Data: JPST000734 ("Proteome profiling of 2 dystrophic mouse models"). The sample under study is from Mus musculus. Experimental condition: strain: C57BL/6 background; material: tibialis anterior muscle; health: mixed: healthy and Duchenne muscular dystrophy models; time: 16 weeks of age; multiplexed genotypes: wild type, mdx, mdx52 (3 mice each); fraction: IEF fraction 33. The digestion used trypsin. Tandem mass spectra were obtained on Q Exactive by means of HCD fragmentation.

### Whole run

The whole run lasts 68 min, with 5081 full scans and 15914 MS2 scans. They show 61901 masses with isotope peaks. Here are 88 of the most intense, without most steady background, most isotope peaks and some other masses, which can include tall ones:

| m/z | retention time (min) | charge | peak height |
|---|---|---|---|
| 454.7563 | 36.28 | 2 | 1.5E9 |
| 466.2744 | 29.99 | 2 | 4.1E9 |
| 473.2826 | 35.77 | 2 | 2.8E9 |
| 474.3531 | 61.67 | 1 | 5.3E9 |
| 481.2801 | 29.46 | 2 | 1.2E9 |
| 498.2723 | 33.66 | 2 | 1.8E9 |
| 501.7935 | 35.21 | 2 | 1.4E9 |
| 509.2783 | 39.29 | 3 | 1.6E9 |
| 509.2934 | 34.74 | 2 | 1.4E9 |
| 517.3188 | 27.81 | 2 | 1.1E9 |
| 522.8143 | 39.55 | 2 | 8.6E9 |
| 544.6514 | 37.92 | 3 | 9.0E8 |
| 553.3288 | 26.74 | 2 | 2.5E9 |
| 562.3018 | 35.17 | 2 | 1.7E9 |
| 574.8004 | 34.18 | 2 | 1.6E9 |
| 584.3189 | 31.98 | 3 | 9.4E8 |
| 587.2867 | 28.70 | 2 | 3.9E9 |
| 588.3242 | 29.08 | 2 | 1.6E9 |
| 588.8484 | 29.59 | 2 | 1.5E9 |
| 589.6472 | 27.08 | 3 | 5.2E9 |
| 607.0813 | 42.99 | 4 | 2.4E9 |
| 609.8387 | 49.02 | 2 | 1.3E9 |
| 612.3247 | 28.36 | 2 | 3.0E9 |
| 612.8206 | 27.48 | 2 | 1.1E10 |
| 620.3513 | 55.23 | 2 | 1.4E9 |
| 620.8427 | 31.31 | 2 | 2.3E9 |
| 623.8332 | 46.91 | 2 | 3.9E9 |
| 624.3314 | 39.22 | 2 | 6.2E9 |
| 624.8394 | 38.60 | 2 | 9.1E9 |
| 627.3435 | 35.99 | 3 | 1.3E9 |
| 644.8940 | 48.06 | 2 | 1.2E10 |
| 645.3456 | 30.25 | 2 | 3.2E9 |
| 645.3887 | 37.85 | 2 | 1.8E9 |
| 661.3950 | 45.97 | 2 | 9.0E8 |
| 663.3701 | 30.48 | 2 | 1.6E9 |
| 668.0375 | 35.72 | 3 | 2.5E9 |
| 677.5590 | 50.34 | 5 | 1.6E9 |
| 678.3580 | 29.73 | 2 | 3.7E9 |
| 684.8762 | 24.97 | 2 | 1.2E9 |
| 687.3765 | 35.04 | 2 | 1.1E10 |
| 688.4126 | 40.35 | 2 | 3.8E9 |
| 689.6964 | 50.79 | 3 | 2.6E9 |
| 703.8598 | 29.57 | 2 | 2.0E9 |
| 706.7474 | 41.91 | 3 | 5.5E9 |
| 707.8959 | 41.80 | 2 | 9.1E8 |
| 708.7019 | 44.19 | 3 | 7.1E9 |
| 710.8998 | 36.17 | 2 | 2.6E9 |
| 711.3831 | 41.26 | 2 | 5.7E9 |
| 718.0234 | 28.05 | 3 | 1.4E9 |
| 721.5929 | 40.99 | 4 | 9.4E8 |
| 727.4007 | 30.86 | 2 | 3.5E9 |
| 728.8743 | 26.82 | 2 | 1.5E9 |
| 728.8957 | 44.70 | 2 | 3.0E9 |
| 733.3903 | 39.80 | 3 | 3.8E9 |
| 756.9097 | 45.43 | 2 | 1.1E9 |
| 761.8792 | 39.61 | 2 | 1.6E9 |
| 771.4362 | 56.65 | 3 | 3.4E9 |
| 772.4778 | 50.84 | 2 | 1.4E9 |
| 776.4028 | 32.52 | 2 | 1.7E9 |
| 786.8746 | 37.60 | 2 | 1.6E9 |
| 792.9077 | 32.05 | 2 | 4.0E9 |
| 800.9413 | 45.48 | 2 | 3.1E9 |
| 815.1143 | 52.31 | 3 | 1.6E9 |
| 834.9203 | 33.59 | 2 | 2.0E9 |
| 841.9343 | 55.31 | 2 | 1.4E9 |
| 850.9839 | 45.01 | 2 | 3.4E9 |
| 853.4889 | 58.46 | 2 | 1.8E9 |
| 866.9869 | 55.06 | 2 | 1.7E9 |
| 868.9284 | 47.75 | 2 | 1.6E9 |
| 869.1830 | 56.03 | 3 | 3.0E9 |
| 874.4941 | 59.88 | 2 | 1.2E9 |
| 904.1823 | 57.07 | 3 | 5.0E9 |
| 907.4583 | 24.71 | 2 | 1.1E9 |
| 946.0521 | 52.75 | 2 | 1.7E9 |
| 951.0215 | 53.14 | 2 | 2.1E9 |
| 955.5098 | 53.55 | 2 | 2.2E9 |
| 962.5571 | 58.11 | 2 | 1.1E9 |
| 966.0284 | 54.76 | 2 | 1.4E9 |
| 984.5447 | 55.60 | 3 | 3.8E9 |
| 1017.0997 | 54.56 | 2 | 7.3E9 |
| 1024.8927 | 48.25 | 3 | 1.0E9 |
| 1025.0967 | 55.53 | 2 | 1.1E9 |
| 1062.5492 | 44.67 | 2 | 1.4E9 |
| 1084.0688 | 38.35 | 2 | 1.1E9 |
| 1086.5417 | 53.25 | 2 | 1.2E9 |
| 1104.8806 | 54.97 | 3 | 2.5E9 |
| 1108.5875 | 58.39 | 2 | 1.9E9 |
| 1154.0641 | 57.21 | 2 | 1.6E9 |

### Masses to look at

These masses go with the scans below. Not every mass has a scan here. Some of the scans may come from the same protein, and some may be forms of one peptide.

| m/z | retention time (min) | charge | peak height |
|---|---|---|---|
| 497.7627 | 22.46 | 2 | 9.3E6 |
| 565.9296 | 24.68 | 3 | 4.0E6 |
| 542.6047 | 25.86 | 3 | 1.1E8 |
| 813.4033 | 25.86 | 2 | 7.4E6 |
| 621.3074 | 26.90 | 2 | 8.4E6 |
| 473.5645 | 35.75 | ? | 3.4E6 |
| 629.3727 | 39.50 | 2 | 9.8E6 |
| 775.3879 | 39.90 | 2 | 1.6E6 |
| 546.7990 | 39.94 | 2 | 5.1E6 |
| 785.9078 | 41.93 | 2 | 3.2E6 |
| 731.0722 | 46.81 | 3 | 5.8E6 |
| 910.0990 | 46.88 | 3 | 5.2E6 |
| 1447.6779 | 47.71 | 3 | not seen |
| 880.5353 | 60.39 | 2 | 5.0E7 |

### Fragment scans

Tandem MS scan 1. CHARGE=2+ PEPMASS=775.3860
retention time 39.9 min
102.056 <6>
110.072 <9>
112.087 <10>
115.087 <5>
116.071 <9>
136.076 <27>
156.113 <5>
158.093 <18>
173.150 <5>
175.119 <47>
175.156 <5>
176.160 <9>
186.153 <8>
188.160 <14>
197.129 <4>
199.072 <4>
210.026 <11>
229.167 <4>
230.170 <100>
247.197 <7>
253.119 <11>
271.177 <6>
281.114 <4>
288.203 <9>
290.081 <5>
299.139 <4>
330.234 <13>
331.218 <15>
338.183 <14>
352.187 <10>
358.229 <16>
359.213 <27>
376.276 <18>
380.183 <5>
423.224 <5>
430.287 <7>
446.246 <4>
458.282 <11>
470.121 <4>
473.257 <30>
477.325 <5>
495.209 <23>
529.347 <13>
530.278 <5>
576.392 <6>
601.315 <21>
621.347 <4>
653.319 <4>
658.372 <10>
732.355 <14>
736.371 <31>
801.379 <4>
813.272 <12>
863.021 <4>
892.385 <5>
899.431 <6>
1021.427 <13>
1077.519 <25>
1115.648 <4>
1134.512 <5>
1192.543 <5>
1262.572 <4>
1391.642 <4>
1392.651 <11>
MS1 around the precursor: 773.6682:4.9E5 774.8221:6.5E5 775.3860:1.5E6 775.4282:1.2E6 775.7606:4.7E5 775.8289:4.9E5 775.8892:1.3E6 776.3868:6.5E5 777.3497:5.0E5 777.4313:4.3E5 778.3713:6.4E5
Top candidate: (tmt)-QDGAMC(cam)ELQIR
Conf.: very high, 99%
Alternatives: none close
Source protein: Obscurin (Obscn, A2AAJ9)
Marked peaks:
mz,ion
175.12,y1
288.20,y2
529.35,y4
1077.52,y9
1192.54,y10
358.23,b1
473.26,b2
530.28,b3
601.32,b4
732.36,b5
892.39,b6
1021.43,b7
1134.51,b8
1262.57,b9
158.09,y1-NH3
271.18,y2-NH3
330.23,a1
102.06,imm. E
112.09,imm. R-NH3
230.17,whole tag

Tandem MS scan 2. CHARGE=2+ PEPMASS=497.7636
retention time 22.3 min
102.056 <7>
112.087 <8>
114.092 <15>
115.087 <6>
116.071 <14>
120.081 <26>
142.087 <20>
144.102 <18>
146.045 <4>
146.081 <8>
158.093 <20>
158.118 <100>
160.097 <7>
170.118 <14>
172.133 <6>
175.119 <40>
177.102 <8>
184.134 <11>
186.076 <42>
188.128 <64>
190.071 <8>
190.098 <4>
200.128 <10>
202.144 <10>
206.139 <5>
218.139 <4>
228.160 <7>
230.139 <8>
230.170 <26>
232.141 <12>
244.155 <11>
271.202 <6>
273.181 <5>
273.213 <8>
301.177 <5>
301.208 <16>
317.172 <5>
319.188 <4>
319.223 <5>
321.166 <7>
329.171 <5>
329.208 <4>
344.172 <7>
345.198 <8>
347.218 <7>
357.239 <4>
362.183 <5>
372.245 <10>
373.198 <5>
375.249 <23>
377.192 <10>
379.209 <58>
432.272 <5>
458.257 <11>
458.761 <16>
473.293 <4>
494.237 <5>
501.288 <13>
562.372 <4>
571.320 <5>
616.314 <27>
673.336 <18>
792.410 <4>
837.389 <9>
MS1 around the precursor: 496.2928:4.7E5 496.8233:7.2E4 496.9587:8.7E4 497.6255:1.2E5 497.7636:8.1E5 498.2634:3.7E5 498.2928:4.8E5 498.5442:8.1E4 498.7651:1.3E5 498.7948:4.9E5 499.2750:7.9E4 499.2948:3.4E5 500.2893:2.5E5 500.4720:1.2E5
Top candidate: (tmt)-AAEDGFR
Conf.: very high, 99%
Alternatives: none close
Source protein: Protein kinase C and casein kinase II substrate protein 3 (Pacsin3, Q99JB8)
Marked peaks:
mz,ion
175.12,y1
379.21,y3
494.24,y4
301.21,b1
372.25,b2
501.29,b3
616.31,b4
673.34,b5
158.09,y1-NH3
362.18,y3-NH3
273.21,a1
473.29,a3
102.06,imm. E
112.09,imm. R-NH3
120.08,imm. F
230.17,whole tag

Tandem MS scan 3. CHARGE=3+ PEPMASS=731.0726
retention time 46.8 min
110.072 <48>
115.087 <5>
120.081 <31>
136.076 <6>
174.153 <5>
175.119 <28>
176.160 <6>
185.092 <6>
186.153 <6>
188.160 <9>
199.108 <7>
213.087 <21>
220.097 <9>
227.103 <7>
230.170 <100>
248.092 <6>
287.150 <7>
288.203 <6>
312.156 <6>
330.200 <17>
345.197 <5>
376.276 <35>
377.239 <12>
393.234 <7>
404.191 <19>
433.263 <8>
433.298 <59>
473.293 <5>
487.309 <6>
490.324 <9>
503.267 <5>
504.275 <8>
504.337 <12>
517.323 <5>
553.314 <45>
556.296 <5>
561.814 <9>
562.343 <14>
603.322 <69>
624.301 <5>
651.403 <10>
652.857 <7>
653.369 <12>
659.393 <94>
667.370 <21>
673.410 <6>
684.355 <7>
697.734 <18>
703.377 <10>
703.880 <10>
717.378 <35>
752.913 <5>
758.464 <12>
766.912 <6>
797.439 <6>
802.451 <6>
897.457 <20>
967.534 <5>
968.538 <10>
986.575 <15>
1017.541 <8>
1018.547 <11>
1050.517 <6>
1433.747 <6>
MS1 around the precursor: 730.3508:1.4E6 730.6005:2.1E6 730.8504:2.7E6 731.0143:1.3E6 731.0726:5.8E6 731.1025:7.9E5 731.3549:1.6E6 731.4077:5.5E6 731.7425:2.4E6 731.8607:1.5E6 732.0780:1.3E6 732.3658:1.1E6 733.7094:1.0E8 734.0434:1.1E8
Top candidate: (tmt)-FRESLK(succ)DVEVPEGK(tmt)
Conf.: high, 85%
Alternatives: none close
Source protein: Obscurin (Obscn, A2AAJ9)
Marked peaks:
mz,ion
376.28,y1
433.30,y2
562.34,y3
659.39,y4
330.20,y4^2+
758.46,y5
986.58,y7
377.24,b1
603.32,b7^2+
652.86,b8^2+
1433.75,b9
717.38,b9^2+
766.91,b10^2+
199.11,PE-CO internal
227.10,PE internal
556.30,LK(succ)DV internal
120.08,imm. F
230.17,whole tag

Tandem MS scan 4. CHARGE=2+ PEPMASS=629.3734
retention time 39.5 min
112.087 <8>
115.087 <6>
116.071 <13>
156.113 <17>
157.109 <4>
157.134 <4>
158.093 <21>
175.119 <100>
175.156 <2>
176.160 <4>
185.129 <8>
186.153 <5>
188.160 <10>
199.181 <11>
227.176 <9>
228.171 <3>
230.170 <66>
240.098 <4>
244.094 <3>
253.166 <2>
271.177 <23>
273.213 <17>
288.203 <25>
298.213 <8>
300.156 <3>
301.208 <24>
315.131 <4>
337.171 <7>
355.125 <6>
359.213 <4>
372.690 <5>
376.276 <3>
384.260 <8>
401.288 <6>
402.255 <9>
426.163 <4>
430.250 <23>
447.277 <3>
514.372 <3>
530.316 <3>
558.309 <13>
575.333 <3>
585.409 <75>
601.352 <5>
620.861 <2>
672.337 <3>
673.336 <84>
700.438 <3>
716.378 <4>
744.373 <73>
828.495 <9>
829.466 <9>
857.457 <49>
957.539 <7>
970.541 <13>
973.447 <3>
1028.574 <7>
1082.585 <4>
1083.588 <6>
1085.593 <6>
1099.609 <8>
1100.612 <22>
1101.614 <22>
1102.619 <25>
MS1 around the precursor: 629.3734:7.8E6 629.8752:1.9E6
Top candidate: (tmt)-AEQDAIILR
Conf.: very high, 99%
Alternatives: none close
Source protein: Obscurin (Obscn, A2AAJ9)
Marked peaks:
mz,ion
175.12,y1
288.20,y2
401.29,y3
514.37,y4
585.41,y5
700.44,y6
828.50,y7
957.54,y8
301.21,b1
430.25,b2
558.31,b3
673.34,b4
744.37,b5
857.46,b6
970.54,b7
157.11,y1-H2O
158.09,y1-NH3
271.18,y2-NH3
384.26,y3-NH3
273.21,a1
402.26,a2
530.32,a3
716.38,a5
829.47,a6
620.86,precursor-NH3^2+
157.13,AI-CO internal
185.13,AI internal
199.18,II-CO internal
227.18,II internal
244.09,QD internal
298.21,AII internal
300.16,DAI internal
315.13,QDA internal
112.09,imm. R-NH3
230.17,whole tag

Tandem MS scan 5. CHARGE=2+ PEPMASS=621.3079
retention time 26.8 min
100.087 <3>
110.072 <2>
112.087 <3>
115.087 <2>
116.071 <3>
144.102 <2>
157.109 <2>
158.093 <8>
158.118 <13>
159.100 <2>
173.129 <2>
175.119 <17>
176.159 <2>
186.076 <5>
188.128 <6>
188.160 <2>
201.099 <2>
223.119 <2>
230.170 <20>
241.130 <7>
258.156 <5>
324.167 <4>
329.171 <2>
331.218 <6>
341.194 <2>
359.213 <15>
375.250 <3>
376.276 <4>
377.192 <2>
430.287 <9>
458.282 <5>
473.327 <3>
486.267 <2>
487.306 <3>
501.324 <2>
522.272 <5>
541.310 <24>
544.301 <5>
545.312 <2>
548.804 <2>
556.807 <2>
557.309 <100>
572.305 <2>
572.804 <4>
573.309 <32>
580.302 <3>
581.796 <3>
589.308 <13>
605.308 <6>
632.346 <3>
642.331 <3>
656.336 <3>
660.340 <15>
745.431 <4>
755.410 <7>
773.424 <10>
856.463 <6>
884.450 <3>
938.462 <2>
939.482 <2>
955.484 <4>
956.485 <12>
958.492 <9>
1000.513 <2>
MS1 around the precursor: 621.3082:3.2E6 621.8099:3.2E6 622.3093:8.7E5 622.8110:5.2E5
Top candidate: (tmt)-EVDSLM(ox)M(ox)R
Conf.: very high, 99%
Alternatives: none close
Source protein: Unconventional myosin-XVIIIa (Myo18a, A0A4Y5WWJ7)
Marked peaks:
mz,ion
175.12,y1
359.21,b1
458.28,b2
573.31,b3
660.34,b4
773.42,b5
157.11,y1-H2O
158.09,y1-NH3
258.16,y2-CH4SO
605.31,y5-CH4SO
642.33,b4-H2O
755.41,b5-H2O
856.46,b6-CH4SO
331.22,a1
430.29,a2
545.31,a3
632.35,a4
745.43,a5
589.31,precursor-CH4SO^2+
112.09,imm. R-NH3
230.17,whole tag

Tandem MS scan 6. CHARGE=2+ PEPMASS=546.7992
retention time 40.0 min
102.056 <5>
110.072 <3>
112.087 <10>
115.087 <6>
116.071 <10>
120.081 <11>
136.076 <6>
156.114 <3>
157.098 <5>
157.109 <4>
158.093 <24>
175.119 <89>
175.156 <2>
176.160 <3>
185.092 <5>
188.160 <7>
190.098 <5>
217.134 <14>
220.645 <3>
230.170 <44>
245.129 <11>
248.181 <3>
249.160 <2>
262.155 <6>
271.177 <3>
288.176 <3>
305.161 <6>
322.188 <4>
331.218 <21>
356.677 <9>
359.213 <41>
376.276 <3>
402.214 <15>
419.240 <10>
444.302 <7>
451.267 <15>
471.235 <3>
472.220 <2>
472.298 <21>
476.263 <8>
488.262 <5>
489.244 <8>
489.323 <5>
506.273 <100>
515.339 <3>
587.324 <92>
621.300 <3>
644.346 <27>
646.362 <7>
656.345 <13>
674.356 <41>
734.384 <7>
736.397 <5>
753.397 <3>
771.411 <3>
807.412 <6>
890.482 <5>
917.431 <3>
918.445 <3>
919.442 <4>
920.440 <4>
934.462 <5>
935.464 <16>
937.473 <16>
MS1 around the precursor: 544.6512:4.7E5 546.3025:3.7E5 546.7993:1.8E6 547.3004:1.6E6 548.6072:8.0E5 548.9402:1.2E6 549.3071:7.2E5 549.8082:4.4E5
Top candidate: (tmt)-ELDSPFR
Conf.: very high, 99%
Alternatives: none close
Source protein: Protein PHTF2 (Phtf2, Q8CB19)
Marked peaks:
mz,ion
175.12,y1
322.19,y2
419.24,y3
506.27,y4
621.30,y5
734.38,y6
359.21,b1
472.30,b2
587.32,b3
674.36,b4
771.41,b5
157.11,y1-H2O
158.09,y1-NH3
305.16,y2-NH3
402.21,y3-NH3
488.26,y4-H2O
489.24,y4-NH3
245.13,y4-NH3^2+
656.35,b4-H2O
753.40,b5-H2O
331.22,a1
444.30,a2
646.36,a4
157.10,SP-CO internal
185.09,SP internal
102.06,imm. E
112.09,imm. R-NH3
120.08,imm. F
230.17,whole tag

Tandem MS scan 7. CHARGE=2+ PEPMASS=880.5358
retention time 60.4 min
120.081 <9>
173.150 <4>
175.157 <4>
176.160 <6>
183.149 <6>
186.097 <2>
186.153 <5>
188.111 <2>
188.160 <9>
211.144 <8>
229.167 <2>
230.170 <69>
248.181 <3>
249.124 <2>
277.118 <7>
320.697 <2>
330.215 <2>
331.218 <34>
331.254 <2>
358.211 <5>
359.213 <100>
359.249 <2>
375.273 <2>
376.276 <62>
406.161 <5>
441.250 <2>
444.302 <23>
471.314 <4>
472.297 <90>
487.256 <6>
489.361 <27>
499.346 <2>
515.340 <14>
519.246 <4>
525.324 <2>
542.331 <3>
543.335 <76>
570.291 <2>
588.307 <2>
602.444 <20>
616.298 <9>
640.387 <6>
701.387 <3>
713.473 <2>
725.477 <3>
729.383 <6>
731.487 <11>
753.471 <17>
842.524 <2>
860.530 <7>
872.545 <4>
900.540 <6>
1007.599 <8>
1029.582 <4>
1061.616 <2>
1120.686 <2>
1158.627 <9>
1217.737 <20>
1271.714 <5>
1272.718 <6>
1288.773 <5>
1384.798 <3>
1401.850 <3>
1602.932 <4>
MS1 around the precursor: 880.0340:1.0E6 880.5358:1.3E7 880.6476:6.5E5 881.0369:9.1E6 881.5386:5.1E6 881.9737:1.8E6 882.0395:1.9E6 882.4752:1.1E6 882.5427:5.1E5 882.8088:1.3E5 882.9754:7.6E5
Top candidate: (tmt)-ELAPLFEELIK(tmt)
Conf.: very high, 99%
Alternatives: none close
Source protein: Ragulator complex protein LAMTOR3 (Lamtor3, O88653)
Marked peaks:
mz,ion
376.28,y1
489.36,y2
602.44,y3
731.49,y4
860.53,y5
1007.60,y6
1120.69,y7
1217.74,y8
1288.77,y9
1401.85,y10
359.21,b1
472.30,b2
543.34,b3
640.39,b4
753.47,b5
900.54,b6
1029.58,b7
1158.63,b8
1271.71,b9
1384.80,b10
359.25,y1-NH3
713.47,y4-H2O
842.52,y5-H2O
525.32,b3-H2O
331.22,a1
444.30,a2
515.34,a3
725.48,a5
872.55,a6
183.15,PL-CO internal
211.14,PL internal
249.12,FE-CO internal
277.12,FE internal
358.21,PLF internal
406.16,FEE internal
487.26,PLFE internal
519.25,LFEE internal
616.30,PLFEE internal
729.38,PLFEEL internal
120.08,imm. F
230.17,whole tag
1272.72,b9 13C

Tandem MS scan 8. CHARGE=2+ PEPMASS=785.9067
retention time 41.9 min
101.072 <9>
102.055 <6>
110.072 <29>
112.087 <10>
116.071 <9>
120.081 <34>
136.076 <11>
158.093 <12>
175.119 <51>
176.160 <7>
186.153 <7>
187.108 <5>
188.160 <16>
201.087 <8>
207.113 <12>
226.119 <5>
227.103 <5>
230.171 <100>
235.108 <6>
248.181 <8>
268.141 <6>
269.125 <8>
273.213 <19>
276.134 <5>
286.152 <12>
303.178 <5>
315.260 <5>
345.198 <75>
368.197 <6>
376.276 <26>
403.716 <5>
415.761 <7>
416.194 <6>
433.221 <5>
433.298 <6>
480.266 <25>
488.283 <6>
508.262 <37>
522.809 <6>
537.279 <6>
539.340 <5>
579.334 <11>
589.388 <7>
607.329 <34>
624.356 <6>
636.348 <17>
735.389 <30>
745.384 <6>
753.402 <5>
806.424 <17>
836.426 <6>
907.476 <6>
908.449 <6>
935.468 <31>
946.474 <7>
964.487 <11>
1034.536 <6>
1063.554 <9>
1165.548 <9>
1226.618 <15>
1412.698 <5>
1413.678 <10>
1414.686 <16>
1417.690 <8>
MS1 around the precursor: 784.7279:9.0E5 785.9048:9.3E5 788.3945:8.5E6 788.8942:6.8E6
Top candidate: (tmt)-DYVQAEVSFQR
Conf.: very high, 99%
Alternatives: none close
Source protein: Superkiller complex protein 3 (Skic3, F8VPK0)
Marked peaks:
mz,ion
175.12,y1
303.18,y2
537.28,y4
636.35,y5
836.43,y7
964.49,y8
1063.55,y9
1226.62,y10
345.20,b1
508.26,b2
607.33,b3
735.39,b4
806.42,b5
935.47,b6
1034.54,b7
158.09,y1-NH3
286.15,y2-NH3
433.22,y3-NH3
946.47,y8-H2O
480.27,a2
579.33,a3
907.48,a6
187.11,VS internal
201.09,AE internal
207.11,SF-CO internal
235.11,SF internal
276.13,FQ internal
101.07,imm. Q
102.06,imm. E
112.09,imm. R-NH3
120.08,imm. F
136.08,imm. Y
230.17,whole tag

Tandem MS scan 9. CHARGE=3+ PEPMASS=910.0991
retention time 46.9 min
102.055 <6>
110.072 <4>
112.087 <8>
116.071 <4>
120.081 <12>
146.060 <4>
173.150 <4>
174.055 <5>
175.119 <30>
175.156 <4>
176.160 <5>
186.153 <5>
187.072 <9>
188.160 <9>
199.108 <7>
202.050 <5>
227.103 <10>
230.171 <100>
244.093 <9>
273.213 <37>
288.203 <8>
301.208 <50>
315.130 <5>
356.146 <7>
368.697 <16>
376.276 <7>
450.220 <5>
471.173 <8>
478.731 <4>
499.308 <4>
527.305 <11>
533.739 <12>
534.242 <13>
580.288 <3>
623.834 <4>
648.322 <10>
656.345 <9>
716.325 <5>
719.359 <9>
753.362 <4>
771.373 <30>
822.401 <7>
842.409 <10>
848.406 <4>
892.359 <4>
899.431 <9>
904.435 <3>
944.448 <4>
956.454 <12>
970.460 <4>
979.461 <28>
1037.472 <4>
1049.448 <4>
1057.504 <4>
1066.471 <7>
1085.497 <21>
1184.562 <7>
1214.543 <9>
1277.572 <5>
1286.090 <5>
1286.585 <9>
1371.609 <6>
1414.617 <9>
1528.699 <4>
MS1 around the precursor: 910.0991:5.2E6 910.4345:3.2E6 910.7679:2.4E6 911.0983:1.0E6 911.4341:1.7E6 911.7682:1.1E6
Top candidate: (tmt)-APEEDAGGEVLGGSFW(diox)EAGNYRR
Conf.: high, 90%
Alternatives: none close
Source protein: Protein kinase C and casein kinase II substrate protein 3 (Pacsin3, Q99JB8)
Marked peaks:
mz,ion
175.12,y1
368.70,y6^2+
716.33,y12^2+
822.40,y14^2+
979.46,y18^2+
1214.54,y22^2+
301.21,b1
527.31,b3
656.35,b4
771.37,b5
842.41,b6
899.43,b7
956.45,b8
1085.50,b9
1184.56,b10
648.32,y5-NH3
719.36,y6-NH3
848.41,y7-NH3
1066.47,y8-NH3
533.74,y8-NH3^2+
1414.62,y12-NH3
970.46,y18-H2O^2+
753.36,b5-H2O
273.21,a1
499.31,a3
1057.50,a9
187.07,DA internal
199.11,PE-CO internal
227.10,PE internal
244.09,DAG internal
315.13,AGGE internal
356.15,PEE internal
471.17,PEED internal
102.06,imm. E
112.09,imm. R-NH3
120.08,imm. F
230.17,whole tag
534.24,y8-NH3^2+ 13C

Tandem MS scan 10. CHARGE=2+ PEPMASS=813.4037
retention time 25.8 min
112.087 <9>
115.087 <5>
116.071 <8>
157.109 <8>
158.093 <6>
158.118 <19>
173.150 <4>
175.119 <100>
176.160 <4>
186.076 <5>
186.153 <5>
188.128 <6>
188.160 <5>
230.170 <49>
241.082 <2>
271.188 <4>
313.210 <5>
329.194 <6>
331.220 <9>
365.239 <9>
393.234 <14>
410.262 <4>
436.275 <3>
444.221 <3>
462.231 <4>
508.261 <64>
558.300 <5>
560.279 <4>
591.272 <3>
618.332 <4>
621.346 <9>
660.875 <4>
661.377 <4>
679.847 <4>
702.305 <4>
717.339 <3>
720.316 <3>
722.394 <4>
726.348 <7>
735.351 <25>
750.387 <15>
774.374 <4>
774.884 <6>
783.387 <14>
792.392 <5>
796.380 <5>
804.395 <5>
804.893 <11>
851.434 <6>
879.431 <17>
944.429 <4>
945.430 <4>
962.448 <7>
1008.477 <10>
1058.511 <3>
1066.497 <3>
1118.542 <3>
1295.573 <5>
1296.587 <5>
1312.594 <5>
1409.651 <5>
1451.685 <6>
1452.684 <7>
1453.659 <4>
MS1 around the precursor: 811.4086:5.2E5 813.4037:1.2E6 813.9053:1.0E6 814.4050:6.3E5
Top candidate: (tmt)-YDIEEEGTERR
Conf.: very high, 99%
Alternatives: none close
Source protein: Obscurin (Obscn, A2AAJ9)
Marked peaks:
mz,ion
175.12,y1
331.22,y2
618.33,y5
1118.54,y9
393.23,b1
508.26,b2
621.35,b3
750.39,b4
879.43,b5
1008.48,b6
1295.57,b9
1451.69,b10
726.35,b10^2+
157.11,y1-H2O
158.09,y1-NH3
313.21,y2-H2O
717.34,b10-H2O^2+
365.24,a1
722.39,a4
851.43,a5
804.40,precursor-H2O^2+
804.89,precursor-NH3^2+
444.22,GTER internal
112.09,imm. R-NH3
230.17,whole tag
1296.59,b9 13C
1452.68,b10 13C

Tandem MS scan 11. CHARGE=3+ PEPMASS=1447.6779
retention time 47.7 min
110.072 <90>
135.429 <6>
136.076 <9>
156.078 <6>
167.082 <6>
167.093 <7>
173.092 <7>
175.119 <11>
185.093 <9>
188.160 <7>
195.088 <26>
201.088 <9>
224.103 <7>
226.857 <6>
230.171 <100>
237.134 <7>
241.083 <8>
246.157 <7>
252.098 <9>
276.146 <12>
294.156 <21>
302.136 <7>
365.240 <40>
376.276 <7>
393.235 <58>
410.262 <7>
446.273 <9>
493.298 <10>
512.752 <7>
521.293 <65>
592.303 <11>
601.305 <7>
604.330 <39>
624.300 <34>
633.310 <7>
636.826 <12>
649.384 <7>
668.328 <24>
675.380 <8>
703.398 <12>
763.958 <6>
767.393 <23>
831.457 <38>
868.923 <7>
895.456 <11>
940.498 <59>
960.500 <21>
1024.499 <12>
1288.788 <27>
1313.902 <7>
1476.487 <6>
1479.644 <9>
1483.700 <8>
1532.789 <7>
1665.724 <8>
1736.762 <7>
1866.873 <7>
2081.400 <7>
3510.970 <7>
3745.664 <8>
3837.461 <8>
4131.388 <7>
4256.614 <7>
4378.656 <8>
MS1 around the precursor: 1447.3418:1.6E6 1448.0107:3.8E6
Top candidate: (tmt)-YQM(ox)VQEGTTAELLVHGVEQEDAGEYTC(cam)DAGHTQSIAR selected as M+2
Conf.: high, 90%
Alternatives: none close
Source protein: Obscurin (Obscn, A2AAJ9)
Marked peaks:
mz,ion
175.12,y1
246.16,y2
446.27,y4
675.38,y6
940.50,y9
1665.72,y15
1736.76,y16
393.24,b1
521.29,b2
668.33,b3
767.39,b4
895.46,b5
1024.50,b6
1483.70,b11
604.33,b3-CH4SO
703.40,b4-CH4SO
831.46,b5-CH4SO
960.50,b6-CH4SO
1532.79,b12-CH4SO
365.24,a1
493.30,a2
167.09,HG-CO internal
173.09,TA internal
195.09,HG internal
201.09,AE internal
237.13,VH internal
294.16,VHG internal
302.14,TAE internal
110.07,imm. H
136.08,imm. Y
230.17,whole tag

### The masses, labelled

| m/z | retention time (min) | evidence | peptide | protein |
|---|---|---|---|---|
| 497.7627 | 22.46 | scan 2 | (tmt)-AAEDGFR | Pacsin3 |
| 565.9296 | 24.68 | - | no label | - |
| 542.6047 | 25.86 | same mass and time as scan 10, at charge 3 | (tmt)-YDIEEEGTERR | Obscn |
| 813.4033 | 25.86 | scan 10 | (tmt)-YDIEEEGTERR | Obscn |
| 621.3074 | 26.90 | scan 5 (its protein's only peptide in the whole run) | (tmt)-EVDSLM(ox)M(ox)R | Myo18a (rests on one peptide) |
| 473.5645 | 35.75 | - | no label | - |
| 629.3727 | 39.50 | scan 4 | (tmt)-AEQDAIILR | Obscn |
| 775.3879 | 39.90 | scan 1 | (tmt)-QDGAMC(cam)ELQIR | Obscn |
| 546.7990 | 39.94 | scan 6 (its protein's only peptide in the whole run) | (tmt)-ELDSPFR | Phtf2 (rests on one peptide) |
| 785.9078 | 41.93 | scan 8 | (tmt)-DYVQAEVSFQR | Skic3 |
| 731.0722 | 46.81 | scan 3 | (tmt)-FRESLK(succ)DVEVPEGK(tmt) | Obscn |
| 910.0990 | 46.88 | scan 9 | (tmt)-APEEDAGGEVLGGSFW(diox)EAGNYRR | Pacsin3 |
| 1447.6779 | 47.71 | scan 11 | (tmt)-YQM(ox)VQEGTTAELLVHGVEQEDAGEYTC(cam)DAGHTQSIAR selected as M+2 | Obscn |
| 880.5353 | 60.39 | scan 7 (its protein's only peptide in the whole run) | (tmt)-ELAPLFEELIK(tmt) | Lamtor3 (rests on one peptide) |

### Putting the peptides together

- Scans 1, 3, 4, 10 and 11: 5 peptides of Obscurin (Obscn, A2AAJ9). These scans cover residues 376-386, 3619-3632, 4091-4101, 4969-5005 and 6565-6573 of its 8886 residues.
- Scans 2 and 9: 2 peptides of Protein kinase C and casein kinase II substrate protein 3 (Pacsin3, Q99JB8). These scans cover residues 2-24 and 131-137 of its 424 residues.